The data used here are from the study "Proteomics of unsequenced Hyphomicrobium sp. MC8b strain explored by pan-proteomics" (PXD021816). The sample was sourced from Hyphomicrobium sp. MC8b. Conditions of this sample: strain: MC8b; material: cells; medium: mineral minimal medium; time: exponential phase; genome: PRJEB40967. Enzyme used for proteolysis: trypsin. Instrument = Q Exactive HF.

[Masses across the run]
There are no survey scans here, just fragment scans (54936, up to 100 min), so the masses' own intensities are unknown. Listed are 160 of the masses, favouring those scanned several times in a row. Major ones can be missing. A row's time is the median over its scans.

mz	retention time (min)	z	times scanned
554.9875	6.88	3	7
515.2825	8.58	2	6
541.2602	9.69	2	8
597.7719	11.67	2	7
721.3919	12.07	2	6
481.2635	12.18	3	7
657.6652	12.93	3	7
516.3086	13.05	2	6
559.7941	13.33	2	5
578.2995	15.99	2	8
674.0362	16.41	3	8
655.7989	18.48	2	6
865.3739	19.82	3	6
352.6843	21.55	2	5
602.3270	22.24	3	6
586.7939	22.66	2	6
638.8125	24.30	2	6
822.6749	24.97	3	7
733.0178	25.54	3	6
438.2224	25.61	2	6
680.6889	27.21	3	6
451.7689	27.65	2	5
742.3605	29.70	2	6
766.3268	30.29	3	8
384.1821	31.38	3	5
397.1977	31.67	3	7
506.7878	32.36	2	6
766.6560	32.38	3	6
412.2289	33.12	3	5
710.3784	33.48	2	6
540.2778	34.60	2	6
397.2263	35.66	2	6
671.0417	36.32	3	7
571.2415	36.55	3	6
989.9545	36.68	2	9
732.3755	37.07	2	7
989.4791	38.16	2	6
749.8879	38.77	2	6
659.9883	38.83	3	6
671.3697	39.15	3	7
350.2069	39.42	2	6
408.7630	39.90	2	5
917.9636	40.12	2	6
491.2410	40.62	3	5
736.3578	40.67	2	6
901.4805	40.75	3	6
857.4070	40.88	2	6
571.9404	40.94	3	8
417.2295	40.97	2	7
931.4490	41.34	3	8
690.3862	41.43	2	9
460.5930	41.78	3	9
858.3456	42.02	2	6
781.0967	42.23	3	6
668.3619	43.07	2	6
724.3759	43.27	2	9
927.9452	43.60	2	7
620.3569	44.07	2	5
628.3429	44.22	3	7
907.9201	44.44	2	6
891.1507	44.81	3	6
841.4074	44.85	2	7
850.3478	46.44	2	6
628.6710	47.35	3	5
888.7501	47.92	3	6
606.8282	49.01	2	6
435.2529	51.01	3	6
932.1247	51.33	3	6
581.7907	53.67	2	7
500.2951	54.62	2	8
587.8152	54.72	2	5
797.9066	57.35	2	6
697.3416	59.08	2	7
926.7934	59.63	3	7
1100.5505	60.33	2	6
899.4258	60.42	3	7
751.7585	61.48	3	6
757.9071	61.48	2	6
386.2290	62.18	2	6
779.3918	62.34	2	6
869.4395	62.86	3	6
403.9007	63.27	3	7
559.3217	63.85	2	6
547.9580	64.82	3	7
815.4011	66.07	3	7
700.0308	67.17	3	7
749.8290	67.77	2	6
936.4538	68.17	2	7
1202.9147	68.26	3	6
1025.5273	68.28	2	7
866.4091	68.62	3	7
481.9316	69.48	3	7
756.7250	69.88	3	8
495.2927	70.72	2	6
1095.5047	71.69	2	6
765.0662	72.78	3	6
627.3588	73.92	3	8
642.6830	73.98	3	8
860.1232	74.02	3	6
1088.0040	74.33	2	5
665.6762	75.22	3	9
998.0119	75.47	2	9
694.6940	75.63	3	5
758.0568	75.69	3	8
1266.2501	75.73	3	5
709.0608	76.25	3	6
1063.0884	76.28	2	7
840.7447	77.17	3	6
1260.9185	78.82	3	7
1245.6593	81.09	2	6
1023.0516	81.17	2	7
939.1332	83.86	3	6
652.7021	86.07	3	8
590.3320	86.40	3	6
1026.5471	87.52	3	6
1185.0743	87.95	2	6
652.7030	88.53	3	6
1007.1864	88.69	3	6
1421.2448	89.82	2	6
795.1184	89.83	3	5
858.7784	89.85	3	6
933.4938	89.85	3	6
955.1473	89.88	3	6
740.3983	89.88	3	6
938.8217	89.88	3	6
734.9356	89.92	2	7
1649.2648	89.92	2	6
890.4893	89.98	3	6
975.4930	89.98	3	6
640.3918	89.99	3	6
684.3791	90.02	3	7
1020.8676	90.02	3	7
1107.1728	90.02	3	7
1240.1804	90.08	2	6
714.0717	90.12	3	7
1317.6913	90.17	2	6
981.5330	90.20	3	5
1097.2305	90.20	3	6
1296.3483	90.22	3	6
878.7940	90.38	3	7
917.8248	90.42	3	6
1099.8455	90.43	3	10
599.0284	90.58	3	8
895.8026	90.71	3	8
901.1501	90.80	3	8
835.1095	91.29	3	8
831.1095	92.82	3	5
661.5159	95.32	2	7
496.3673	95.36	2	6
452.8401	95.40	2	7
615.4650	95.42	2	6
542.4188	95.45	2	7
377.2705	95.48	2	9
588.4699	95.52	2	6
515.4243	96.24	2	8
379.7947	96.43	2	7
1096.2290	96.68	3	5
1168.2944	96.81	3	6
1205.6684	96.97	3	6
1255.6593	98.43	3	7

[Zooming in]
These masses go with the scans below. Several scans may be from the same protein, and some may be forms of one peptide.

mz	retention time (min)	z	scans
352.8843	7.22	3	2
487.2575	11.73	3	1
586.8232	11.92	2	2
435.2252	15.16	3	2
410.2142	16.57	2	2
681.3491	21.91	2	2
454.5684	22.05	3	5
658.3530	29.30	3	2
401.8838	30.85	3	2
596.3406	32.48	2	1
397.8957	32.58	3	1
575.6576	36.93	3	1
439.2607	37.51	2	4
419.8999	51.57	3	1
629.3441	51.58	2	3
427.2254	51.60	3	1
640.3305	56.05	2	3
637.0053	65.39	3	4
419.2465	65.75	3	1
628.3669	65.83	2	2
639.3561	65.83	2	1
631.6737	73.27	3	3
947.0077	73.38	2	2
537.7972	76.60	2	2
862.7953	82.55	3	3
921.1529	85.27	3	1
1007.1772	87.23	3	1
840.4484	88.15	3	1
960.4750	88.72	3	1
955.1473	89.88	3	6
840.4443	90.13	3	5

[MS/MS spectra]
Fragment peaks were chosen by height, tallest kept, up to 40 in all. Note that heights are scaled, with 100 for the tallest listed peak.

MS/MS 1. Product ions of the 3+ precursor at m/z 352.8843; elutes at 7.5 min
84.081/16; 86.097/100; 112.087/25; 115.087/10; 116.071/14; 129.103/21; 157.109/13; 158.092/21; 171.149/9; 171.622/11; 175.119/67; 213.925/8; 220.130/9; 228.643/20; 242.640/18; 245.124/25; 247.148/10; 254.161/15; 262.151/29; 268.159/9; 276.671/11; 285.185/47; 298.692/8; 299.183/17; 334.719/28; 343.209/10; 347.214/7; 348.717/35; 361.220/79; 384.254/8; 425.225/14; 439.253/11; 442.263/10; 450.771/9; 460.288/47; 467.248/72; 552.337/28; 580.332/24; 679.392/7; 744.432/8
Labelled peaks:
- 175.119: y_1 +R
- 262.151: y_2 +S
- 361.220: y_3 +V
- 460.288: y_4 +V
- 744.432: y_7 +GNI
- 450.771: y_8^2 +R
- 157.109: b_2^2 +RR
- 242.640: b_4^2 +GN
- 299.183: b_5^2 +I
- 348.717: b_6^2 +V
- 158.092: y_1-NH3
- 245.124: y_2-NH3
- 343.209: y_3-H2O
- 442.263: y_8-NH3^2
- 467.248: b_4-NH3
- 580.332: b_5-NH3
- 86.097: immonium L/I
- 112.087: immonium R-NH3
Top hit: RRGNIVVSR
Confidence: 99%
Runners-up: n/a
Protein: 30S ribosomal protein S1 (SAMN04488557_0384, A0A1I7MV01, Hyphomicrobium facile)

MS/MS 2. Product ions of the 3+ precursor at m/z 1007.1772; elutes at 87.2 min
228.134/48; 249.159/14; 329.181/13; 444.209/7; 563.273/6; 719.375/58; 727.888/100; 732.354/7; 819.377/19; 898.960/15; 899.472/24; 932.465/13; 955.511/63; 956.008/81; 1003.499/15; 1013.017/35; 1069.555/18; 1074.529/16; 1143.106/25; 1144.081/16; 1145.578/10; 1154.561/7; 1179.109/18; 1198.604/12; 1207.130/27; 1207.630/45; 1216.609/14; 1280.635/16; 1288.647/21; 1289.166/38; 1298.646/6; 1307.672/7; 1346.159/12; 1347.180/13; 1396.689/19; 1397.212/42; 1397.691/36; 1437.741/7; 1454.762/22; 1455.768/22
Labelled peaks:
- 719.375: y_5
- 1454.762: y_12
- 727.888: y_12^2
- 898.960: y_16^2
- 955.511: y_17^2 +L
- 1013.017: y_18^2 +D
- 1069.555: y_19^2 +I
- 1143.106: y_20^2 +F
- 1207.130: y_22^2 +GA
- 1288.647: y_23^2 +Y
- 1346.159: y_24^2 +D
- 1396.689: y_25^2 +T
- 228.134: b_2 +NI
- 329.181: b_3 +T
- 444.209: b_4 +D
- 1280.635: b_12
- 1216.609: b_23^2
- 1154.561: y_9-NH3
- 1437.741: y_12-NH3
- 1198.604: y_22-NH3^2
- 956.008: y_17^2 13C
- 1207.630: y_22^2 13C
- 1455.768: y_12 13C
Top hit: NITDYGAFIDLGGIDGLLHVTDMAWRR
Confidence: 99%
Runners-up: n/a
Protein: 30S ribosomal protein S1 (SAMN04488557_0384, A0A1I7MV01, Hyphomicrobium facile)

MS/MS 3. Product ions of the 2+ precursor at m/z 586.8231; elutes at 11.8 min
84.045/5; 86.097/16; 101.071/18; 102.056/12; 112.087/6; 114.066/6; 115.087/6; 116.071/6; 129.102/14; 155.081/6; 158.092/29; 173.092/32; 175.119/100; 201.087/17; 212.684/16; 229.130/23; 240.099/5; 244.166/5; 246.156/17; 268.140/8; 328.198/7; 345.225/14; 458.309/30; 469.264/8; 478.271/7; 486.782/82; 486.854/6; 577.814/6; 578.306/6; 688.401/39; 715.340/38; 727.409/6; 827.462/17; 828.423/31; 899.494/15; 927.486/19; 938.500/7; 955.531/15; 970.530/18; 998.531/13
Labelled peaks:
- 175.119: y_1 +R
- 246.156: y_2 +A
- 345.225: y_3 +V
- 458.309: y_4 +I
- 688.401: y_6 +TE
- 486.782: y_8^2 +QR
- 201.087: b_2 +AE
- 715.340: b_6
- 828.423: b_7 +I
- 927.486: b_8 +V
- 998.531: b_9 +A
- 158.092: y_1-NH3
- 229.130: y_2-NH3
- 328.198: y_3-NH3
- 955.531: y_8-NH3
- 478.271: y_8-NH3^2
- 173.092: a_2
- 899.494: a_8
- 970.530: a_9
- 577.814: parent-H2O^2
- 578.306: parent-NH3^2
- 84.045: immonium E-H2O
- 86.097: immonium L/I
- 101.071: immonium Q
- 102.056: immonium E
- 112.087: immonium R-NH3
Top hit: AEQRTEIVAR
Confidence: 99%
Runners-up: n/a
Protein: 30S ribosomal protein S1 (SAMN04488557_0384, A0A1I7MV01, Hyphomicrobium facile)

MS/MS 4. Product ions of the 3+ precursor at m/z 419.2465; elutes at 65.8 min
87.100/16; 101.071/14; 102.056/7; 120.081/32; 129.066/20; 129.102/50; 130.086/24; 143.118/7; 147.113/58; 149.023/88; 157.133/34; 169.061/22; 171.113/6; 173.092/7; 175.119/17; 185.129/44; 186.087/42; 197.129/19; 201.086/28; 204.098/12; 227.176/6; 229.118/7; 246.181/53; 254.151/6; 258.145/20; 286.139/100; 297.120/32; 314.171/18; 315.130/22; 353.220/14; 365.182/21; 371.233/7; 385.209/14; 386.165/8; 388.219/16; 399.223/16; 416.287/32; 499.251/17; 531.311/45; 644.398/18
Labelled peaks:
- 147.113: y_1 +K
- 246.181: y_2 +V
- 416.287: y_4 +GL
- 531.311: y_5 +D
- 644.398: y_6 +I
- 185.129: b_2 +LA
- 314.171: b_3 +E
- 499.251: b_5 +GQ
- 129.102: y_1-H2O
- 130.086: y_1-NH3
- 157.133: a_2
- 286.139: internal IDG
- 297.120: internal EGQ-H2O
- 315.130: internal EGQ
- 385.209: internal DGLV
- 386.165: internal AEGQ
- 399.223: internal IIDG
- 101.071: immonium Q
- 102.056: immonium E
Top hit: LAEGQIIDGLVK
Confidence: 99%
Runners-up: n/a
Protein: 30S ribosomal protein S1 (SAMN04488557_0384, A0A1I7MV01, Hyphomicrobium facile)

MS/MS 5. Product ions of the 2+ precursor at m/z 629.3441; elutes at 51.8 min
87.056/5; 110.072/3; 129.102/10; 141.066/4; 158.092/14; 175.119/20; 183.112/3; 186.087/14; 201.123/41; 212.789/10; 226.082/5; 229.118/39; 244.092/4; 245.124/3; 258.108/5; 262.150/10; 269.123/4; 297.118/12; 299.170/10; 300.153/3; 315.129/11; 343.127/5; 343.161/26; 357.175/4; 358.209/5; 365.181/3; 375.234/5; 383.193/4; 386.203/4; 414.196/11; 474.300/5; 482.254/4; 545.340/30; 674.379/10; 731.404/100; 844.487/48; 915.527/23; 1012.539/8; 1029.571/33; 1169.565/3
Labelled peaks:
- 175.119: y_1 +R
- 262.150: y_2 +S
- 375.234: y_3 +L
- 474.300: y_4 +V
- 545.340: y_5 +A
- 674.379: y_6 +E
- 731.404: y_7 +G
- 844.487: y_8 +L
- 915.527: y_9 +A
- 1029.571: y_10 +N
- 229.118: b_2 +VE
- 343.161: b_3 +N
- 414.196: b_4 +A
- 158.092: y_1-NH3
- 245.124: y_2-NH3
- 358.209: y_3-NH3
- 1012.539: y_10-NH3
- 201.123: a_2
- 386.203: a_4
- 186.087: internal NA
- 226.082: internal EN-H2O
- 244.092: internal EN
- 258.108: internal GEA
- 297.118: internal ENA-H2O
- 299.170: internal NAL
- 300.153: internal LGE
- 315.129: internal ENA
- 357.175: internal GEAV
- 87.056: immonium N
Top hit: VENALGEAVLSR
Confidence: 99%
Runners-up: n/a
Protein: 30S ribosomal protein S1 (SAMN04488557_0384, A0A1I7MV01, Hyphomicrobium facile)

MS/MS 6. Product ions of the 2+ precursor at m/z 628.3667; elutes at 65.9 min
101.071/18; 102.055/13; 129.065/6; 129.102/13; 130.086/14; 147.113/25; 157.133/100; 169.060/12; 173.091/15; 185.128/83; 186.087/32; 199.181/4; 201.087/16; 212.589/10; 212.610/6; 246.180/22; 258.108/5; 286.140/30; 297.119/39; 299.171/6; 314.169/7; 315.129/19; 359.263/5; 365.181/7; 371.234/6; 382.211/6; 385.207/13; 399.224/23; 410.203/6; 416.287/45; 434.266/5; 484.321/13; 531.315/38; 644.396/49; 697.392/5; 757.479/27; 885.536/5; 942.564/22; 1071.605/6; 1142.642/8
Same neutral mass as scan 4, at another charge and at about the same time. Recurring here: scan 4's b_2, b_3, y_1, y_2, y_4, y_5 and y_6.
Labelled peaks:
- 147.113: y_1 +K
- 246.180: y_2 +V
- 359.263: y_3 +L
- 416.287: y_4 +G
- 531.315: y_5 +D
- 644.396: y_6 +I
- 757.479: y_7 +I
- 885.536: y_8 +Q
- 942.564: y_9 +G
- 1071.605: y_10 +E
- 1142.642: y_11 +A
- 185.128: b_2 +LA
- 314.169: b_3 +E
- 129.102: y_1-H2O
- 130.086: y_1-NH3
- 434.266: y_8-H2O^2
- 157.133: a_2
- 173.091: internal AE-CO
- 186.087: internal GQ
- 201.087: internal AE
- 258.108: internal AEG
- 286.140: internal IDG
- 297.119: internal EGQ-H2O
- 299.171: internal GQI
- 315.129: internal EGQ
- 385.207: internal DGLV
- 399.224: internal IIDG
- 101.071: immonium Q
- 102.055: immonium E
Top hit: LAEGQIIDGLVK
Confidence: 99%
Runners-up: n/a
Protein: 30S ribosomal protein S1 (SAMN04488557_0384, A0A1I7MV01, Hyphomicrobium facile)

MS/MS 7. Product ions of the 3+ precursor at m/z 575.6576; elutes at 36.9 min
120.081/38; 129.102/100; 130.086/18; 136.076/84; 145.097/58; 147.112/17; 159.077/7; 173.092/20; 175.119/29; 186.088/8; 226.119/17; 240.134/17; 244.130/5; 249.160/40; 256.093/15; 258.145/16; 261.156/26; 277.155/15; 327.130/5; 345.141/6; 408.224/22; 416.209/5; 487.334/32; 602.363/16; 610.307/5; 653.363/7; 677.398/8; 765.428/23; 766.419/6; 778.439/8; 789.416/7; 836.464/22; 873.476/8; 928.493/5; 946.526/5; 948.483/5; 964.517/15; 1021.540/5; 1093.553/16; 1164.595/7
Labelled peaks:
- 147.112: y_1 +K
- 261.156: y_2 +N
- 408.224: y_3 +F
- 677.398: y_6 +GVI
- 778.439: y_7 +T
- 277.155: b_2 +LY
- 129.102: y_1-H2O
- 130.086: y_1-NH3
- 244.130: y_2-NH3
- 416.209: b_7-NH3^2
- 249.160: a_2
- 240.134: internal VTG-H2O
- 258.145: internal VTG
- 120.081: immonium F
- 136.076: immonium Y
Top hit: LYEKGEKVTGVIFNK
Confidence: 90%
Runners-up: n/a
Protein: 30S ribosomal protein S1 (SAMN04488557_0384, A0A1I7MV01, Hyphomicrobium facile)
Probable second peptide in the scan: TADSANAEQAYDALKR/3 at m/z 575.28, with b_2 173.092, y_1 175.119, y_4 487.334, y_5 602.363, y_6 765.428, y_7 836.464, y_8 964.517, y_10 1164.595

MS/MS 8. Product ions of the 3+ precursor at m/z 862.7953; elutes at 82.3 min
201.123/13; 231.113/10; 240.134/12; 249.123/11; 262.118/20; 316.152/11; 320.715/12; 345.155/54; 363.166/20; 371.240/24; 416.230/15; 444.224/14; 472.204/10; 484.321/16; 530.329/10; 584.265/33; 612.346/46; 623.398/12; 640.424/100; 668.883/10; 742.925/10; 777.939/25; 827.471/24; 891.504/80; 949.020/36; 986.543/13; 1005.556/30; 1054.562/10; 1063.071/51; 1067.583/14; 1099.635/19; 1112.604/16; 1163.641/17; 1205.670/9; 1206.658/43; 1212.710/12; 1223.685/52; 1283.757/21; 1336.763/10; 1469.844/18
Labelled peaks:
- 371.240: y_3 +PVR
- 640.424: y_5 +IR
- 320.715: y_5^2
- 1223.685: y_11
- 612.346: y_11^2
- 1336.763: y_12 +L
- 668.883: y_12^2
- 777.939: y_14^2 +AF
- 827.471: y_15^2 +V
- 891.504: y_17^2 +GA
- 949.020: y_18^2 +D
- 1005.556: y_19^2 +L
- 1063.071: y_20^2 +D
- 1112.604: y_21^2 +V
- 262.118: b_3 +GGF
- 363.166: b_4 +T
- 623.398: y_5-NH3
- 1205.670: y_11-H2O
- 1206.658: y_11-NH3
- 1054.562: y_20-NH3^2
- 345.155: b_4-H2O
- 444.224: b_5-H2O
- 201.123: internal TV
- 231.113: internal FT-H2O
- 249.123: internal FT
- 316.152: internal TVD
- 584.265: internal PGSQVD
Top hit: GGFTVDLDGAVAFLPGSQVDIRPVR
Confidence: 99%
Runners-up: n/a
Protein: 30S ribosomal protein S1 (SAMN04488557_0384, A0A1I7MV01, Hyphomicrobium facile)

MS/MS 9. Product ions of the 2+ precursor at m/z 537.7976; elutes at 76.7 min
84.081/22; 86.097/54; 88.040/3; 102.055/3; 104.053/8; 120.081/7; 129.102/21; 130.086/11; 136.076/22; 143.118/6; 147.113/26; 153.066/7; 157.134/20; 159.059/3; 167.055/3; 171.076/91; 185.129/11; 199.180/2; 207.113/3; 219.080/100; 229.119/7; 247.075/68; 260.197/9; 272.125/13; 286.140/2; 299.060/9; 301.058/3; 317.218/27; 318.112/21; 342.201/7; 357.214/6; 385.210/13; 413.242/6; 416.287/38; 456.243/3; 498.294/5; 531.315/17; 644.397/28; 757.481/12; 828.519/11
Labelled peaks:
- 147.113: y_1 +K
- 260.197: y_2 +L
- 317.218: y_3 +G
- 416.287: y_4 +V
- 531.315: y_5 +D
- 644.397: y_6 +I
- 757.481: y_7 +I
- 828.519: y_8 +A
- 247.075: b_2 +DM
- 318.112: b_3 +A
- 129.102: y_1-H2O
- 130.086: y_1-NH3
- 88.040: a_1
- 219.080: a_2
- 157.134: internal AI-CO
- 185.129: internal AI
- 229.119: internal ID
- 272.125: internal DVG
- 342.201: internal IID
- 385.210: internal IDVG
- 413.242: internal AIID
- 84.081: immonium K-NH3
- 86.097: immonium L/I
- 104.053: immonium M
Top hit: DMAIIDVGLK
Confidence: 99%
Runners-up: n/a
Protein: 30S ribosomal protein S1 (SAMN04488557_0384, A0A1I7MV01, Hyphomicrobium facile)

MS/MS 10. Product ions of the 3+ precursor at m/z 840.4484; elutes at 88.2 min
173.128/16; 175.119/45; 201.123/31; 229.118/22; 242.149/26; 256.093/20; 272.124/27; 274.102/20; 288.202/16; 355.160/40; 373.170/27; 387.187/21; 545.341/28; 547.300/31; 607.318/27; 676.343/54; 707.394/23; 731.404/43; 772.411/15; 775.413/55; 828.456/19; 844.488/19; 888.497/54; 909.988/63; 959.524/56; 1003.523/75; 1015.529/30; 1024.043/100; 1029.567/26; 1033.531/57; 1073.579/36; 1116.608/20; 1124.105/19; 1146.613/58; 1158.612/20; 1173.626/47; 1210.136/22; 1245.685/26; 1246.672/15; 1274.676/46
Labelled peaks:
- 175.119: y_1 +R
- 545.341: y_5
- 731.404: y_7 +GE
- 844.488: y_8 +L
- 1029.567: y_10 +NA
- 1158.612: y_11 +E
- 707.394: y_13^2 +RV
- 828.456: y_15^2 +LE
- 909.988: y_16^2 +Y
- 959.524: y_17^2 +V
- 1024.043: y_18^2 +E
- 1073.579: y_19^2 +V
- 1124.105: y_20^2 +T
- 1210.136: y_22^2 +GD
- 272.124: b_3 +VGD
- 373.170: b_4 +T
- 1015.529: y_18-NH3^2
- 355.160: b_4-H2O
- 173.128: internal TV-CO
- 201.123: internal TV
- 229.118: internal VE
- 242.149: internal ALG
- 256.093: internal GDT-H2O
- 274.102: internal GDT
Top hit: VGDTVEVYLERVENALGEAVLSR as its M+1 isotope
Confidence: 99%
Runners-up: n/a
Protein: 30S ribosomal protein S1 (SAMN04488557_0384, A0A1I7MV01, Hyphomicrobium facile)

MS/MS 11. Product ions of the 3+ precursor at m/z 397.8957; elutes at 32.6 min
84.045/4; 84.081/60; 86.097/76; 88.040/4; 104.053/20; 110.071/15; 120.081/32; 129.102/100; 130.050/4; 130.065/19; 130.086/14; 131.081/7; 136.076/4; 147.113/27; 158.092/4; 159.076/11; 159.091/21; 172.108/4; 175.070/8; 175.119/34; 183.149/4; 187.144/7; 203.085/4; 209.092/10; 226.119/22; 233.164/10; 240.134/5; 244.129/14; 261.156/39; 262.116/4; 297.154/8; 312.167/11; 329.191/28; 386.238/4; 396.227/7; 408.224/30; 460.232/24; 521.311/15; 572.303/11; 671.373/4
Relative to scan 7, the neutral mass is about 533.29 Da lighter. Shared peaks include that scan's y_1, y_2 and y_3.
Labelled peaks:
- 147.113: y_1 +K
- 261.156: y_2 +N
- 131.081: y_2^2
- 408.224: y_3 +F
- 521.311: y_4 +I
- 572.303: b_6
- 671.373: b_7 +V
- 129.102: y_1-H2O
- 130.086: y_1-NH3
- 244.129: y_2-NH3
- 297.154: b_3-H2O
- 396.227: b_4-H2O
- 159.076: a_2
- 262.116: internal FN
- 386.238: internal KVTG
- 84.045: immonium E-H2O
- 84.081: immonium K-NH3
- 86.097: immonium L/I
- 120.081: immonium F
Top hit: GEKVTGVIFNK
Confidence: 99%
Runners-up: n/a
Protein: 30S ribosomal protein S1 (SAMN04488557_0384, A0A1I7MV01, Hyphomicrobium facile)

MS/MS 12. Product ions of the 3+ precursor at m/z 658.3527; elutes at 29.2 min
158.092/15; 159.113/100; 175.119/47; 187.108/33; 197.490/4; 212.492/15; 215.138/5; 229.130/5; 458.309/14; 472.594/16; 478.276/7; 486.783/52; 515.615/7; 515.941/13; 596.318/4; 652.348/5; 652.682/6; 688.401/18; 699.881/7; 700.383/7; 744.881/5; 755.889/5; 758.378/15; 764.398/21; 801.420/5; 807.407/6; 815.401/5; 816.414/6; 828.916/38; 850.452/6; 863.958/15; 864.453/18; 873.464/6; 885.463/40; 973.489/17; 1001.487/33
Against scan 3, the neutral mass is about 800.40 Da heavier. The peaks in common include scan 3's y_1, y_4, y_6 and y_8^2. Moved by the same mass: scan 3's b_2 to 1001.487 (b_9 here).
Labelled peaks:
- 175.119: y_1 +R
- 458.309: y_4 +IVA
- 688.401: y_6 +TE
- 486.783: y_8^2 +QR
- 596.318: y_15^3
- 187.108: b_2 +SV
- 801.420: b_7
- 1001.487: b_9 +AE
- 758.378: b_13^2
- 864.453: b_15^2 +IV
- 158.092: y_1-NH3
- 229.130: y_2-NH3
- 478.276: y_8-NH3^2
- 699.881: y_12-NH3^2
- 764.398: y_13-NH3^2
- 828.916: y_14-NH3^2
- 885.463: y_15-NH3^2
- 159.113: a_2
- 973.489: a_9
- 652.348: parent-H2O^3
- 652.682: parent-NH3^3
- 700.383: y_12-NH3^2 13C
Top hit: SVLEESRAEQRTEIVAR
Confidence: 90%
Runners-up: n/a
Protein: 30S ribosomal protein S1 (SAMN04488557_0384, A0A1I7MV01, Hyphomicrobium facile)

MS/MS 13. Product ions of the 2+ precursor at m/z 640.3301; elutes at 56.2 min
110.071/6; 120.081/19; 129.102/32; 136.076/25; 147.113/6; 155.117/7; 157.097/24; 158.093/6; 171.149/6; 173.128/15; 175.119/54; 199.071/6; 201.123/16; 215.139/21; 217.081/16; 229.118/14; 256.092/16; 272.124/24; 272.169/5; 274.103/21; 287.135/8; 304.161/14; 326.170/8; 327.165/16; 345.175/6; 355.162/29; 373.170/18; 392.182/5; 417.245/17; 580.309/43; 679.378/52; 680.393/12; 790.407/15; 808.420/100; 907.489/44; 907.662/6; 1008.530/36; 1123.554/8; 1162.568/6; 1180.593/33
Labelled peaks:
- 175.119: y_1 +R
- 304.161: y_2 +E
- 417.245: y_3 +L
- 580.309: y_4 +Y
- 679.378: y_5 +V
- 808.420: y_6 +E
- 907.489: y_7 +V
- 1008.530: y_8 +T
- 1123.554: y_9 +D
- 1180.593: y_10 +G
- 157.097: b_2 +VG
- 272.124: b_3 +D
- 373.170: b_4 +T
- 158.093: y_1-NH3
- 287.135: y_2-NH3
- 790.407: y_6-H2O
- 1162.568: y_10-H2O
- 355.162: b_4-H2O
- 129.102: a_2
- 345.175: a_4
- 173.128: internal TV-CO
- 199.071: internal DT-H2O
- 201.123: internal TV
- 217.081: internal DT
- 229.118: internal VE
- 256.092: internal GDT-H2O
- 274.103: internal GDT
- 392.182: internal EVY
- 136.076: immonium Y
Top hit: VGDTVEVYLER
Confidence: 99%
Runners-up: n/a
Protein: 30S ribosomal protein S1 (SAMN04488557_0384, A0A1I7MV01, Hyphomicrobium facile)

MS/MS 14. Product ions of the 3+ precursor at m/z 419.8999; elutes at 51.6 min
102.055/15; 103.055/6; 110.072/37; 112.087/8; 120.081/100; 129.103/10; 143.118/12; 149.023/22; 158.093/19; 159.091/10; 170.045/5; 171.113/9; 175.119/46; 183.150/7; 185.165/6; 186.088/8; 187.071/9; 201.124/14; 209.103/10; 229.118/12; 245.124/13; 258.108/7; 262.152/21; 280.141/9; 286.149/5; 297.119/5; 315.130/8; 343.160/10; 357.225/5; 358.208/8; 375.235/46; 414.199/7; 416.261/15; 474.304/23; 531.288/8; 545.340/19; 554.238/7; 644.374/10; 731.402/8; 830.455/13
Same neutral mass as scan 5, at another charge and at about the same time. Recurring here: scan 5's b_3, b_4, y_1, y_2, y_3, y_4, y_5 and y_7.
Labelled peaks:
- 175.119: y_1 +R
- 262.152: y_2 +S
- 375.235: y_3 +L
- 474.304: y_4 +V
- 545.340: y_5 +A
- 731.402: y_7 +GE
- 229.118: b_2 +VE
- 343.160: b_3 +N
- 414.199: b_4 +A
- 158.093: y_1-NH3
- 245.124: y_2-NH3
- 357.225: y_3-H2O
- 358.208: y_3-NH3
- 201.124: a_2
- 143.118: internal LG-CO
- 171.113: internal LG
- 186.088: internal NA
- 187.071: internal GE
- 258.108: internal GEA
- 297.119: internal ENA-H2O
- 315.130: internal ENA
- 102.055: immonium E
- 112.087: immonium R-NH3
Top hit: VENALGEAVLSR
Confidence: 99%
Runners-up: n/a
Protein: 30S ribosomal protein S1 (SAMN04488557_0384, A0A1I7MV01, Hyphomicrobium facile)

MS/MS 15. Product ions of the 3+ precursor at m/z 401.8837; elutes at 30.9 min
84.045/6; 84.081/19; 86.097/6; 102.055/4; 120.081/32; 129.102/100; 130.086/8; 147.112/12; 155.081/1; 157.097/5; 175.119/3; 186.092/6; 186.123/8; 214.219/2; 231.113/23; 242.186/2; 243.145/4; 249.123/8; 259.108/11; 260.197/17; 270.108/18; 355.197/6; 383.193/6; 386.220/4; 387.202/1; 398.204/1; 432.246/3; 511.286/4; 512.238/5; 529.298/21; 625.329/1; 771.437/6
Labelled peaks:
- 147.112: y_1 +K
- 260.197: y_2 +L
- 432.246: y_4 +GD
- 529.298: y_5 +P
- 771.437: y_8 +GGK
- 386.220: y_8^2
- 129.102: y_1-H2O
- 130.086: y_1-NH3
- 242.186: y_2-H2O
- 511.286: y_5-H2O
- 259.108: b_2-H2O
- 102.055: a_1
- 249.123: a_2
- 243.145: internal GGK
- 270.108: internal PGD
- 383.193: internal PGDL
- 398.204: internal KPGD
- 84.045: immonium E-H2O
- 84.081: immonium K-NH3
- 86.097: immonium L/I
- 120.081: immonium F
Top hit: EFGVGGKPGDLK
Confidence: 90%
Runners-up: n/a
Protein: 30S ribosomal protein S1 (SAMN04488557_0384, A0A1I7MV01, Hyphomicrobium facile)

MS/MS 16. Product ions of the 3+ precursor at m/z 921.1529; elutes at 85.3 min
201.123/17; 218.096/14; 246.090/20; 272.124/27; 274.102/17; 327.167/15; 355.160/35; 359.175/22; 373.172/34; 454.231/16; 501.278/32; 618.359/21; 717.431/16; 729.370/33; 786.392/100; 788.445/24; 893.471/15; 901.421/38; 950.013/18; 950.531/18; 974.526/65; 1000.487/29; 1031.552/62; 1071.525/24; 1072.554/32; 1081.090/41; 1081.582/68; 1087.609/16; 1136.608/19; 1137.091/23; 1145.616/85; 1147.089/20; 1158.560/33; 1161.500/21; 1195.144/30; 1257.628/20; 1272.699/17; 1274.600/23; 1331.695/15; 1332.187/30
Labelled peaks:
- 618.359: y_5
- 717.431: y_6 +V
- 974.526: y_9 +GEA
- 1087.609: y_10 +L
- 1272.699: y_12 +NA
- 893.471: y_16^2
- 950.013: y_17^2 +L
- 1031.552: y_18^2 +Y
- 1081.090: y_19^2 +V
- 1145.616: y_20^2 +E
- 1195.144: y_21^2 +V
- 1331.695: y_24^2 +GDT
- 272.124: b_3 +VGD
- 373.172: b_4 +T
- 1072.554: b_20^2
- 1136.608: y_20-H2O^2
- 1137.091: y_20-NH3^2
- 355.160: b_4-H2O
- 454.231: b_5-H2O
- 201.123: internal TV
- 274.102: internal GDT
- 1332.187: y_24^2 13C
Top hit: VGDTVEVYLERVENALGEAVLSRDK
Confidence: 99%
Runners-up: n/a
Protein: 30S ribosomal protein S1 (SAMN04488557_0384, A0A1I7MV01, Hyphomicrobium facile)

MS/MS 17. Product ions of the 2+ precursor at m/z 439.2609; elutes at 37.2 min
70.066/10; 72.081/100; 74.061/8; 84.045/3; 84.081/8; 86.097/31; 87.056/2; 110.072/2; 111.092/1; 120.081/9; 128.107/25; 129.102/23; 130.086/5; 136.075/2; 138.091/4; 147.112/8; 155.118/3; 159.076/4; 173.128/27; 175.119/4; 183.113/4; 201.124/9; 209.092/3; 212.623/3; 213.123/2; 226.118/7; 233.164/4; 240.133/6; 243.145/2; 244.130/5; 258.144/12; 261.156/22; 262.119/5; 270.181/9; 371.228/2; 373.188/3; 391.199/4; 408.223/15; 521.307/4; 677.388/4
Against scan 11, this peptide measures about 314.16 Da lighter. Shared peaks include that scan's y_1, y_2, y_3 and y_4. Shifted by that mass: that scan's b_6 to 258.144 (b_3 here).
Labelled peaks:
- 147.112: y_1 +K
- 261.156: y_2 +N
- 408.223: y_3 +F
- 521.307: y_4 +I
- 201.124: b_2 +VT
- 258.144: b_3 +G
- 129.102: y_1-H2O
- 130.086: y_1-NH3
- 243.145: y_2-H2O
- 244.130: y_2-NH3
- 391.199: y_3-NH3
- 183.113: b_2-H2O
- 240.133: b_3-H2O
- 173.128: a_2
- 159.076: internal TG
- 262.119: internal FN
- 270.181: internal GVI
- 371.228: internal TGVI
- 72.081: immonium V
- 74.061: immonium T
- 84.081: immonium K-NH3
- 86.097: immonium L/I
- 87.056: immonium N
- 120.081: immonium F
Top hit: VTGVIFNK
Confidence: 99%
Runners-up: n/a
Protein: 30S ribosomal protein S1 (SAMN04488557_0384, A0A1I7MV01, Hyphomicrobium facile)

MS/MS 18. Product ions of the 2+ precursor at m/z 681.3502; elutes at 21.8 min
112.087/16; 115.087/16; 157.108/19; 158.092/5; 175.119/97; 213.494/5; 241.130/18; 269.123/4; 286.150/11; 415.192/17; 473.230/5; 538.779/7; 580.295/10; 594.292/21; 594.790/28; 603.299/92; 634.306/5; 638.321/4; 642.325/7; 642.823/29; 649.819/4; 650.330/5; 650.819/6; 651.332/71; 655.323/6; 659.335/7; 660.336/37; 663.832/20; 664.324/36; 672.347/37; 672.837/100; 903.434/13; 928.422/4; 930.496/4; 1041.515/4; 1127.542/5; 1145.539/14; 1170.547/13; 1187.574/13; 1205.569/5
Labelled peaks:
- 175.119: y_1 +R
- 538.779: y_8^2
- 603.299: y_9^2 +E
- 286.150: b_2 +RE
- 415.192: b_3 +E
- 473.230: b_7^2
- 1187.574: b_9 +LE
- 594.292: b_9^2
- 157.108: y_1-H2O
- 158.092: y_1-NH3
- 594.790: y_9-NH3^2
- 269.123: b_2-NH3
- 928.422: b_7-NH3
- 1041.515: b_8-NH3
- 1170.547: b_9-NH3
- 672.347: parent-H2O^2
- 672.837: parent-NH3^2
- 112.087: immonium R-NH3
Top hit: REESWTRLER
Confidence: 98%
Runners-up: n/a
Protein: 30S ribosomal protein S1 (SAMN04488557_0384, A0A1I7MV01, Hyphomicrobium facile)

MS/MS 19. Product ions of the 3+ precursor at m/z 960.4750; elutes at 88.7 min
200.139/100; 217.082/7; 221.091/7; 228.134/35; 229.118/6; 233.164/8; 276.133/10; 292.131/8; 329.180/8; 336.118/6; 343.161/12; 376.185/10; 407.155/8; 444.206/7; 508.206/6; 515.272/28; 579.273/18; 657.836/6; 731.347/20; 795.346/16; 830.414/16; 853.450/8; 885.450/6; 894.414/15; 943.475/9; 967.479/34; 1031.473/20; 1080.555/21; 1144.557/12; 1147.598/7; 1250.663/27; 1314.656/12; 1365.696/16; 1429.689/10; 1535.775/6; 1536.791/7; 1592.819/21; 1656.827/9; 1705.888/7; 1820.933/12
Relative to scan 2, the neutral mass is about 140.11 Da lighter. The peaks in common include scan 2's b_2, b_3 and b_4. Shifted by that mass, divided by the ion's charge: scan 2's y_5 to 579.273 (y_4 here), y_12 to 1314.656 (y_11 here), y_12^2 to 657.836 (y_11^2 here), y_17^2 to 885.450 (y_16^2 here).
Labelled peaks:
- 579.273: y_4
- 795.346: y_6 +TD
- 894.414: y_7 +V
- 1031.473: y_8 +H
- 1144.557: y_9 +L
- 1314.656: y_11 +GL
- 657.836: y_11^2
- 1429.689: y_12 +D
- 1656.827: y_15 +GGI
- 885.450: y_16^2 +L
- 228.134: b_2 +NI
- 329.180: b_3 +T
- 444.206: b_4 +D
- 515.272: y_4-CH4SO
- 731.347: y_6-CH4SO
- 830.414: y_7-CH4SO
- 967.479: y_8-CH4SO
- 1080.555: y_9-CH4SO
- 1250.663: y_11-CH4SO
- 1365.696: y_12-CH4SO
- 1592.819: y_15-CH4SO
- 853.450: y_16-CH4SO^2
- 1820.933: y_17-CH4SO
- 200.139: a_2
- 217.082: internal TD
- 221.091: internal YG
- 229.118: internal ID
- 276.133: internal GAF
- 292.131: internal YGA
- 336.118: internal DYG
- 343.161: internal DLGG
- 376.185: internal FID
- 407.155: internal DYGA
Top hit: NITDYGAFIDLGGIDGLLHVTDM[Oxidation]AWR
Confidence: 90%
Runners-up: n/a
Protein: 30S ribosomal protein S1 (SAMN04488557_0384, A0A1I7MV01, Hyphomicrobium facile)

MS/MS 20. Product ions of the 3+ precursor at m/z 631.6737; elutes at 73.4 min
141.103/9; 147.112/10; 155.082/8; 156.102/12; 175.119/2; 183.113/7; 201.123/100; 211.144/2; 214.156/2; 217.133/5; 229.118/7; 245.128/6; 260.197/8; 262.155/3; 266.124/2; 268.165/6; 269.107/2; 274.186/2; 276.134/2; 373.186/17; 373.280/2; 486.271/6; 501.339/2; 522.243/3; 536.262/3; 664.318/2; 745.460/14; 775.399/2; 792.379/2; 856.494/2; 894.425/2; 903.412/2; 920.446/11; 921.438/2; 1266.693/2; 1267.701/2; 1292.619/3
Labelled peaks:
- 147.112: y_1 +K
- 260.197: y_2 +L
- 373.280: y_3 +I
- 501.339: y_4 +Q
- 745.460: y_6 +PF
- 1266.693: y_10
- 229.118: b_2 +DI
- 856.494: y_7-NH3
- 201.123: a_2
- 155.082: internal GP
- 211.144: internal PL
- 217.133: internal PF-CO
- 245.128: internal PF
- 266.124: internal HQ
- 268.165: internal IGP
- 269.107: internal MH
- 276.134: internal FQ
- 373.186: internal QPF
- 486.271: internal PFQI
- 522.243: internal HQQQ
- 1267.701: y_10 13C
Top hit: DIGPLMHQQQPFQILK
Confidence: 90%
Runners-up: n/a
Protein: 30S ribosomal protein S1 (SAMN04488557_0384, A0A1I7MV01, Hyphomicrobium facile)

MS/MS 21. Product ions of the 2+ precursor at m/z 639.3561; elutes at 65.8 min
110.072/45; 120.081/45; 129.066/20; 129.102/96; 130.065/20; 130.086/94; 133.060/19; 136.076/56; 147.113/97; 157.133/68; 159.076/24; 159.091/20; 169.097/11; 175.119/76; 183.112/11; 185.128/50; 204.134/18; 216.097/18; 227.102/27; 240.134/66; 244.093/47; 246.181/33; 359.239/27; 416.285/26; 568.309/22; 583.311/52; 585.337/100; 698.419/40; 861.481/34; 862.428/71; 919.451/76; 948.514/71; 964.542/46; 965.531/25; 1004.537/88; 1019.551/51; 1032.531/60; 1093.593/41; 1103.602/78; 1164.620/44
Relative to scan 6, the neutral mass is about 21.98 Da heavier. The peaks in common include scan 6's b_2, y_1, y_2 and y_4. Shifted by that mass: scan 6's y_9 to 964.542, y_10 to 1093.593, y_11 to 1164.620.
Labelled peaks:
- 147.113: y_1 +K
- 246.181: y_2 +V
- 416.285: y_4 +GL
- 964.542: y_9
- 1093.593: y_10 +E
- 1164.620: y_11 +A
- 185.128: b_2 +LA
- 862.428: b_8
- 919.451: b_9 +G
- 1032.531: b_10 +L
- 129.102: y_1-H2O
- 130.086: y_1-NH3
- 157.133: a_2
- 1004.537: a_10
Top hit: LAEGQIIDGLVK and a sodium ion in place of a proton (+21.982 Da), position not fixed by the fragments
Confidence: 90%
Runners-up: n/a
Protein: 30S ribosomal protein S1 (SAMN04488557_0384, A0A1I7MV01, Hyphomicrobium facile)

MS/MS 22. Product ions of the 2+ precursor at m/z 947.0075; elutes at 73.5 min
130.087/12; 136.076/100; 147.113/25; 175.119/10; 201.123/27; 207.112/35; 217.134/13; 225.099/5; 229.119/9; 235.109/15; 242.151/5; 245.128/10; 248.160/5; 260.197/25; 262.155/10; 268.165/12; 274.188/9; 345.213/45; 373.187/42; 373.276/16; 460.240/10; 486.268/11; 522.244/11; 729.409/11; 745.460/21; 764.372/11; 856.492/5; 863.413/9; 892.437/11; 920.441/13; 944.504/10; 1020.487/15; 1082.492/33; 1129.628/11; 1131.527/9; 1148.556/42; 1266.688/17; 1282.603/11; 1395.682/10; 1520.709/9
The same neutral mass as scan 20, in a different charge state and at about the same time. Shared peaks include scan 20's b_2, y_1, y_2, y_3, y_6 and y_10.
Labelled peaks:
- 147.113: y_1 +K
- 260.197: y_2 +L
- 373.276: y_3 +I
- 745.460: y_6 +PFQ
- 1129.628: y_9 +QQQ
- 1266.688: y_10 +H
- 229.119: b_2 +DI
- 764.372: b_7
- 892.437: b_8 +Q
- 1020.487: b_9 +Q
- 1148.556: b_10 +Q
- 1520.709: b_13 +PFQ
- 130.087: y_1-NH3
- 856.492: y_7-NH3
- 1131.527: b_10-NH3
- 201.123: a_2
- 268.165: internal IGP
- 373.187: internal QPF
- 486.268: internal PFQI
- 522.244: internal HQQQ
Top hit: DIGPLMHQQQPFQILK
Confidence: 99%
Runners-up: n/a
Protein: 30S ribosomal protein S1 (SAMN04488557_0384, A0A1I7MV01, Hyphomicrobium facile)

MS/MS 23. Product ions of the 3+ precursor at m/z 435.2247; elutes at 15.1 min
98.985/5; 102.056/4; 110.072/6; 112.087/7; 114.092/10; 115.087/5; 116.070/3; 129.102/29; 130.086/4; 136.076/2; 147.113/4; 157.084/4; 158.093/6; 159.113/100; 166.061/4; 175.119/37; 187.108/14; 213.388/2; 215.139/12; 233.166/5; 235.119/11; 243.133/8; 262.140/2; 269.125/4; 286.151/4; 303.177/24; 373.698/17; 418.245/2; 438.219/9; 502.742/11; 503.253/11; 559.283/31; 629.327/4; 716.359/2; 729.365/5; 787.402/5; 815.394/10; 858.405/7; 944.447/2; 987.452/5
Labelled peaks:
- 175.119: y_1 +R
- 303.177: y_2 +Q
- 503.253: y_4 +AE
- 373.698: y_6^2 +SR
- 438.219: y_7^2 +E
- 502.742: y_8^2 +E
- 559.283: y_9^2 +L
- 187.108: b_2 +SV
- 158.093: y_1-NH3
- 286.151: y_2-NH3
- 729.365: y_6-NH3
- 858.405: y_7-NH3
- 987.452: y_8-NH3
- 159.113: a_2
- 215.139: internal LE-CO
- 243.133: internal LE
- 102.056: immonium E
- 112.087: immonium R-NH3
Top hit: SVLEESRAEQR
Confidence: 99%
Runners-up: n/a
Protein: 30S ribosomal protein S1 (SAMN04488557_0384, A0A1I7MV01, Hyphomicrobium facile)

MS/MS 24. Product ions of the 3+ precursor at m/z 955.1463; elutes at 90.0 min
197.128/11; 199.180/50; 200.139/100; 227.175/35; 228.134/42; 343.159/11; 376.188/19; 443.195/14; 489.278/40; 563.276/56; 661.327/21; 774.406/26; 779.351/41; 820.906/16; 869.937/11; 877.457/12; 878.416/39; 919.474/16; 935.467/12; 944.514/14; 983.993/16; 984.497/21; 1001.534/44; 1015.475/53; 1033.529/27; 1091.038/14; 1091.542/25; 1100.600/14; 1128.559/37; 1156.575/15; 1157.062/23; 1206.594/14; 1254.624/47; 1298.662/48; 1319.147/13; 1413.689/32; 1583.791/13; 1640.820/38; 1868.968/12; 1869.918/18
Compared with scan 19, this peptide measures about 15.99 Da lighter. Recurring here: that scan's b_2. Shifted by that mass: that scan's y_4 to 563.276, y_6 to 779.351, y_7 to 878.416, y_8 to 1015.475, y_9 to 1128.559.
Labelled peaks:
- 563.276: y_4
- 779.351: y_6 +TD
- 878.416: y_7 +V
- 1015.475: y_8 +H
- 1128.559: y_9 +L
- 1298.662: y_11 +GL
- 1413.689: y_12 +D
- 1583.791: y_14 +GI
- 1640.820: y_15 +G
- 820.906: y_15^2
- 877.457: y_16^2 +L
- 228.134: b_2 +NI
- 984.497: b_19-H2O^2
- 200.139: a_2
- 199.180: internal LL-CO
- 227.175: internal LL
- 343.159: internal DLGG
- 376.188: internal FID
Top hit: NITDYGAFIDLGGIDGLLHVTDMAWR
Confidence: 90%
Runners-up: n/a
Protein: 30S ribosomal protein S1 (SAMN04488557_0384, A0A1I7MV01, Hyphomicrobium facile)

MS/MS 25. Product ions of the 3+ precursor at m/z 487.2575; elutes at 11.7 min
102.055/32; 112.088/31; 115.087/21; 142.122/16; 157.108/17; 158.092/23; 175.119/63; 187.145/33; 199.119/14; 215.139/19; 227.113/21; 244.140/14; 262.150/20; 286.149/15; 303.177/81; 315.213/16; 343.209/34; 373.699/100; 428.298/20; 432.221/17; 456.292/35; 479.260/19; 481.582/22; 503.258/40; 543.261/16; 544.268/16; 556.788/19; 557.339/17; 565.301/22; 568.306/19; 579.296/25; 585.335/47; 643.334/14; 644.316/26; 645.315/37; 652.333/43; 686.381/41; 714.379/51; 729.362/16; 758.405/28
Relative to scan 23, this peptide measures about 156.10 Da heavier. Recurring here: scan 23's y_1, y_2, y_4 and y_6^2. Shifted by that mass: scan 23's b_2 to 343.209 (b_3 here).
Labelled peaks:
- 175.119: y_1 +R
- 303.177: y_2 +Q
- 432.221: y_3 +E
- 503.258: y_4 +A
- 373.699: y_6^2 +SR
- 652.333: y_11^2
- 244.140: b_2 +RS
- 343.209: b_3 +V
- 456.292: b_4 +L
- 585.335: b_5 +E
- 714.379: b_6 +E
- 479.260: b_8^2 +SR
- 579.296: b_10^2 +AE
- 643.334: b_11^2 +Q
- 157.108: y_1-H2O
- 158.092: y_1-NH3
- 286.149: y_2-NH3
- 729.362: y_6-NH3
- 227.113: b_2-NH3
- 568.306: b_5-NH3
- 315.213: a_3
- 428.298: a_4
- 557.339: a_5
- 686.381: a_6
- 481.582: parent-NH3^3
- 102.055: immonium E
- 112.088: immonium R-NH3
Top hit: RSVLEESRAEQR
Confidence: 99%
Runners-up: n/a
Protein: 30S ribosomal protein S1 (SAMN04488557_0384, A0A1I7MV01, Hyphomicrobium facile)

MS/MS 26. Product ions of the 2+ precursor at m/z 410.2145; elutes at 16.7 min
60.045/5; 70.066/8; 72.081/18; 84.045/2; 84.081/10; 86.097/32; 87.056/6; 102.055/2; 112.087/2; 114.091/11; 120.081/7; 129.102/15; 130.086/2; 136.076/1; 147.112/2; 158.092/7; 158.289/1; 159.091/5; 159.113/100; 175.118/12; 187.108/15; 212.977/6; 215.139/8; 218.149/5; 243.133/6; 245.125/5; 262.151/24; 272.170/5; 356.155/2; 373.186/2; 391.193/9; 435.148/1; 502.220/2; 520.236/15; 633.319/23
Labelled peaks:
- 175.118: y_1 +R
- 262.151: y_2 +S
- 391.193: y_3 +E
- 520.236: y_4 +E
- 633.319: y_5 +L
- 187.108: b_2 +SV
- 158.092: y_1-NH3
- 245.125: y_2-NH3
- 373.186: y_3-H2O
- 502.220: y_4-H2O
- 60.045: a_1
- 159.113: a_2
- 215.139: internal LE-CO
- 243.133: internal LE
- 72.081: immonium V
- 84.045: immonium E-H2O
- 86.097: immonium L/I
- 102.055: immonium E
- 112.087: immonium R-NH3
Top hit: SVLEESR
Confidence: 90%
Runners-up: n/a
Protein: 30S ribosomal protein S1 (SAMN04488557_0384, A0A1I7MV01, Hyphomicrobium facile)

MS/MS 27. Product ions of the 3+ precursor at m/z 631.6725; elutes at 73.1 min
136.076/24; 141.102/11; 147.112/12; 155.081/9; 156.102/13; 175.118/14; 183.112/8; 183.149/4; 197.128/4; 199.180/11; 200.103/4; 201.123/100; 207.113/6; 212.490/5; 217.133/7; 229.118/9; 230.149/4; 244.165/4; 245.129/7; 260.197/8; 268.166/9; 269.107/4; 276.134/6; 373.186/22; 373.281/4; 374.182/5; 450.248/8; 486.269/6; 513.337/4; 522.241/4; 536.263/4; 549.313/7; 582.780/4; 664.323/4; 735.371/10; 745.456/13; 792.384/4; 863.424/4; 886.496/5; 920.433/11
The same precursor as scan 20 and at about the same time. Shared peaks include that scan's b_2, y_1, y_2, y_3 and y_6.
Labelled peaks:
- 147.112: y_1 +K
- 260.197: y_2 +L
- 373.281: y_3 +I
- 745.456: y_6 +PFQ
- 229.118: b_2 +DI
- 201.123: a_2
- 268.166: internal IGP
- 373.186: internal QPF
- 486.269: internal PFQI
- 522.241: internal HQQQ
Top hit: DIGPLMHQQQPFQILK
Confidence: 90%
Runners-up: n/a
Protein: 30S ribosomal protein S1 (SAMN04488557_0384, A0A1I7MV01, Hyphomicrobium facile)

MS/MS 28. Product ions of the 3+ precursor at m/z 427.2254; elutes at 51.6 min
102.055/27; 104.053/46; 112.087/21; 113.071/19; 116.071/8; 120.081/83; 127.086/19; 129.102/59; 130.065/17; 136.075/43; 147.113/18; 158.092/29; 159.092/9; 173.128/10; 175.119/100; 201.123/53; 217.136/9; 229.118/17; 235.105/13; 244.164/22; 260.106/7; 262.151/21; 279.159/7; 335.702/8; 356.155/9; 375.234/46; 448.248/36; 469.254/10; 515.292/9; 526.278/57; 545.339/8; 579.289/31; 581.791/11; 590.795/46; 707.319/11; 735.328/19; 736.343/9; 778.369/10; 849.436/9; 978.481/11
Against scan 14, this peptide measures about 21.98 Da heavier. The peaks in common include scan 14's b_2, y_1, y_2, y_3 and y_5.
Labelled peaks:
- 175.119: y_1 +R
- 262.151: y_2 +S
- 375.234: y_3 +L
- 545.339: y_5 +AV
- 469.254: y_9^2
- 526.278: y_10^2 +N
- 590.795: y_11^2 +E
- 229.118: b_2 +VE
- 735.328: b_7
- 158.092: y_1-NH3
- 849.436: y_8-NH3
- 581.791: y_11-H2O^2
- 201.123: a_2
- 102.055: immonium E
- 112.087: immonium R-NH3
Top hit: VENALGEAVLSR plus a sodium ion in place of a proton (+21.982 Da), site not determined
Confidence: 90%
Runners-up: n/a
Protein: 30S ribosomal protein S1 (SAMN04488557_0384, A0A1I7MV01, Hyphomicrobium facile)

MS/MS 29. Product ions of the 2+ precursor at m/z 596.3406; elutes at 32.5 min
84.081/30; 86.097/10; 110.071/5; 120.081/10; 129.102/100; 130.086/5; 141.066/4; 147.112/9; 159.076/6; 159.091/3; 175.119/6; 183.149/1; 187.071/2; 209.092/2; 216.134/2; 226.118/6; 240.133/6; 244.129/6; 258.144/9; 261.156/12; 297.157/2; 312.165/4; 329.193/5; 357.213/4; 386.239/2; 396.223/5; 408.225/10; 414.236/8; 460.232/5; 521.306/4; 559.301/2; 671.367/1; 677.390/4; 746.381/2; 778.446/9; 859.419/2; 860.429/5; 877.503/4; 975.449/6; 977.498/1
Same neutral mass as scan 11, in a different charge state and at about the same time. Shared peaks include scan 11's b_7, y_1, y_2, y_3 and y_4.
Labelled peaks:
- 147.112: y_1 +K
- 261.156: y_2 +N
- 408.225: y_3 +F
- 521.306: y_4 +I
- 677.390: y_6 +GV
- 778.446: y_7 +T
- 877.503: y_8 +V
- 187.071: b_2 +GE
- 414.236: b_4 +KV
- 258.144: b_5^2 +T
- 671.367: b_7 +GV
- 129.102: y_1-H2O
- 130.086: y_1-NH3
- 244.129: y_2-NH3
- 297.157: b_3-H2O
- 396.223: b_4-H2O
- 159.076: a_2
- 386.239: a_4
- 357.213: internal EKV
- 84.081: immonium K-NH3
- 86.097: immonium L/I
- 120.081: immonium F
Top hit: GEKVTGVIFNK
Confidence: 99%
Runners-up: n/a
Protein: 30S ribosomal protein S1 (SAMN04488557_0384, A0A1I7MV01, Hyphomicrobium facile)

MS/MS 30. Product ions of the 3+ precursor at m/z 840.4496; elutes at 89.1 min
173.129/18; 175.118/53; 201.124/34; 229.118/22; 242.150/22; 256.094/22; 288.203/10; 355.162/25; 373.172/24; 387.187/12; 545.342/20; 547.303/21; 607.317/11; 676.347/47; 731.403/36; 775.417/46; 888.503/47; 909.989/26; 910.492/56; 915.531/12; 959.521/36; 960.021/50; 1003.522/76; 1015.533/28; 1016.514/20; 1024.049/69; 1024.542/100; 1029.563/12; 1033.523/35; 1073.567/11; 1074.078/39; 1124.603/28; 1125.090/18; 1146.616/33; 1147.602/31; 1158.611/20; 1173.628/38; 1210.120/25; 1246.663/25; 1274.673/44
Labelled peaks:
- 175.118: y_1 +R
- 545.342: y_5
- 731.403: y_7 +GE
- 915.531: y_9 +AL
- 1029.563: y_10 +N
- 1158.611: y_11 +E
- 909.989: y_16^2
- 959.521: y_17^2 +V
- 1024.049: y_18^2 +E
- 1073.567: y_19^2 +V
- 1210.120: y_22^2 +GDT
- 373.172: b_4
- 1015.533: y_18-NH3^2
- 355.162: b_4-H2O
- 910.492: y_16^2 13C
- 960.021: y_17^2 13C
- 1024.542: y_18^2 13C
- 1074.078: y_19^2 13C
Top hit: VGDTVEVYLERVENALGEAVLSR as its M+1 isotope
Confidence: 99%
Runners-up: n/a
Protein: 30S ribosomal protein S1 (SAMN04488557_0384, A0A1I7MV01, Hyphomicrobium facile)
Probable second peptide in the scan: LQVEHPVTELVTGIDLVEQMIR/3 at m/z 840.46, with b_2 242.150, y_2 288.203, y_4 547.303, b_5 607.317, y_5 676.347, y_6 775.417, y_8 1003.522, b_10 1146.616, y_10 1173.628, y_11 1274.673

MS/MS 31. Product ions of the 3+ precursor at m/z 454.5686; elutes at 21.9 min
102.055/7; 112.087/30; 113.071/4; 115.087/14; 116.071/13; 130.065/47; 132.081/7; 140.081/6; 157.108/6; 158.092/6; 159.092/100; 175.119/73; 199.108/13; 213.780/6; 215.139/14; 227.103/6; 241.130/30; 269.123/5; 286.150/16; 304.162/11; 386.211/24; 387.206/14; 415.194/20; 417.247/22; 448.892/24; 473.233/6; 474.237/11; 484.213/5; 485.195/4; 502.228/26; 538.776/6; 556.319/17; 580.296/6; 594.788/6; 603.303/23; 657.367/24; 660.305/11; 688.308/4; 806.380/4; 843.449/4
The same neutral mass as scan 18, in a different charge state and at about the same time. The peaks in common include that scan's b_2, b_3, b_7^2, y_1, y_8^2 and y_9^2.
Labelled peaks:
- 175.119: y_1 +R
- 304.162: y_2 +E
- 417.247: y_3 +L
- 538.776: y_8^2
- 603.303: y_9^2 +E
- 286.150: b_2 +RE
- 415.194: b_3 +E
- 502.228: b_4 +S
- 688.308: b_5 +W
- 473.233: b_7^2 +TR
- 157.108: y_1-H2O
- 158.092: y_1-NH3
- 556.319: y_4-NH3
- 657.367: y_5-NH3
- 843.449: y_6-NH3
- 594.788: y_9-NH3^2
- 269.123: b_2-NH3
- 484.213: b_4-H2O
- 485.195: b_4-NH3
- 387.206: a_3
- 448.892: parent-NH3^3
- 102.055: immonium E
- 112.087: immonium R-NH3
- 159.092: immonium W
Top hit: REESWTRLER
Confidence: 99%
Runners-up: n/a
Protein: 30S ribosomal protein S1 (SAMN04488557_0384, A0A1I7MV01, Hyphomicrobium facile)

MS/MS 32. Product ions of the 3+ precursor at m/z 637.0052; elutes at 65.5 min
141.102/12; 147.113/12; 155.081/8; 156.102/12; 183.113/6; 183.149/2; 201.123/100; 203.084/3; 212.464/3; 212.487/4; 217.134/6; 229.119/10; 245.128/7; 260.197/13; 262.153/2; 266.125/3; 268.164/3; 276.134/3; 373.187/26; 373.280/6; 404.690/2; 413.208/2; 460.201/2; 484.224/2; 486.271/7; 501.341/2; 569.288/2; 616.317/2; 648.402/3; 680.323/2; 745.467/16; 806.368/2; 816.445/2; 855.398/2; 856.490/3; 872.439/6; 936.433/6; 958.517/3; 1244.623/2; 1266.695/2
Compared with scan 22, this peptide measures about 15.99 Da heavier. Recurring here: that scan's b_2, y_1, y_2, y_3, y_6 and y_10.
Labelled peaks:
- 147.113: y_1 +K
- 260.197: y_2 +L
- 373.280: y_3 +I
- 501.341: y_4 +Q
- 648.402: y_5 +F
- 745.467: y_6 +P
- 1266.695: y_10
- 229.119: b_2 +DI
- 856.490: y_7-NH3
- 201.123: a_2
- 155.081: internal GP
- 217.134: internal PF-CO
- 245.128: internal PF
- 266.125: internal HQ
- 268.164: internal IGP
- 276.134: internal FQ
- 373.187: internal QPF
- 486.271: internal PFQI
Top hit: DIGPLM[Oxidation]HQQQPFQILK
Confidence: 99%
Runners-up: n/a
Protein: 30S ribosomal protein S1 (SAMN04488557_0384, A0A1I7MV01, Hyphomicrobium facile)

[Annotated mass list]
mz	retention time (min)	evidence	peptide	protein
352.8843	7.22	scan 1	RRGNIVVSR	30S ribosomal protein S1 (A0A1I7MV01)
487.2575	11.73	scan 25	RSVLEESRAEQR	30S ribosomal protein S1 (A0A1I7MV01)
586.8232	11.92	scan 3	AEQRTEIVAR	30S ribosomal protein S1 (A0A1I7MV01)
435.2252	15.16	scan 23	SVLEESRAEQR	30S ribosomal protein S1 (A0A1I7MV01)
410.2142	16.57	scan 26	SVLEESR	30S ribosomal protein S1 (A0A1I7MV01)
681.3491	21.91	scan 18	REESWTRLER	30S ribosomal protein S1 (A0A1I7MV01)
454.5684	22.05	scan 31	REESWTRLER	30S ribosomal protein S1 (A0A1I7MV01)
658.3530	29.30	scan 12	SVLEESRAEQRTEIVAR	30S ribosomal protein S1 (A0A1I7MV01)
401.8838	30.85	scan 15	EFGVGGKPGDLK	30S ribosomal protein S1 (A0A1I7MV01)
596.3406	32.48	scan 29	GEKVTGVIFNK	30S ribosomal protein S1 (A0A1I7MV01)
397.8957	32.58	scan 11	GEKVTGVIFNK	30S ribosomal protein S1 (A0A1I7MV01)
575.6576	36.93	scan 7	LYEKGEKVTGVIFNK	30S ribosomal protein S1 (A0A1I7MV01)
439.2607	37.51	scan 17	VTGVIFNK	30S ribosomal protein S1 (A0A1I7MV01)
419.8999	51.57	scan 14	VENALGEAVLSR	30S ribosomal protein S1 (A0A1I7MV01)
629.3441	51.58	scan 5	VENALGEAVLSR	30S ribosomal protein S1 (A0A1I7MV01)
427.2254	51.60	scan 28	VENALGEAVLSR + a sodium ion in place of a proton (+21.982 Da) (site open)	30S ribosomal protein S1 (A0A1I7MV01)
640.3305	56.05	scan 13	VGDTVEVYLER	30S ribosomal protein S1 (A0A1I7MV01)
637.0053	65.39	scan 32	DIGPLM[Oxidation]HQQQPFQILK	30S ribosomal protein S1 (A0A1I7MV01)
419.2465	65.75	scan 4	LAEGQIIDGLVK	30S ribosomal protein S1 (A0A1I7MV01)
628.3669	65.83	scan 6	LAEGQIIDGLVK	30S ribosomal protein S1 (A0A1I7MV01)
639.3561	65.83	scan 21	LAEGQIIDGLVK, carrying a sodium ion in place of a proton (+21.982 Da) at an undetermined site	30S ribosomal protein S1 (A0A1I7MV01)
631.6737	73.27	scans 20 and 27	DIGPLMHQQQPFQILK	30S ribosomal protein S1 (A0A1I7MV01)
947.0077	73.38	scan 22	DIGPLMHQQQPFQILK	30S ribosomal protein S1 (A0A1I7MV01)
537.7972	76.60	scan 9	DMAIIDVGLK	30S ribosomal protein S1 (A0A1I7MV01)
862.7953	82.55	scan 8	GGFTVDLDGAVAFLPGSQVDIRPVR	30S ribosomal protein S1 (A0A1I7MV01)
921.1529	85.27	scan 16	VGDTVEVYLERVENALGEAVLSRDK	30S ribosomal protein S1 (A0A1I7MV01)
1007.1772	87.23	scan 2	NITDYGAFIDLGGIDGLLHVTDMAWRR	30S ribosomal protein S1 (A0A1I7MV01)
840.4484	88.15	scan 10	VGDTVEVYLERVENALGEAVLSR as its M+1 isotope	30S ribosomal protein S1 (A0A1I7MV01)
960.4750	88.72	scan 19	NITDYGAFIDLGGIDGLLHVTDM[Oxidation]AWR	30S ribosomal protein S1 (A0A1I7MV01)
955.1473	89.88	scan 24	NITDYGAFIDLGGIDGLLHVTDMAWR	30S ribosomal protein S1 (A0A1I7MV01)
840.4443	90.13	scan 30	VGDTVEVYLERVENALGEAVLSR as its M+1 isotope	30S ribosomal protein S1 (A0A1I7MV01)

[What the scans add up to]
- Scans 1, 2, 3, 4, 5, 6, 7, 8, 9, 10, 11, 12, 13, 14, 15, 16, 17, 18, 19, 20, 21, 22, 23, 24, 25, 26, 27, 28, 29, 30, 31 and 32: 21 peptides of 30S ribosomal protein S1 (SAMN04488557_0384, A0A1I7MV01, Hyphomicrobium facile). These scans cover residues 46-55, 64-100, 103-127, 130-170 and 174-239 of its 573 residues.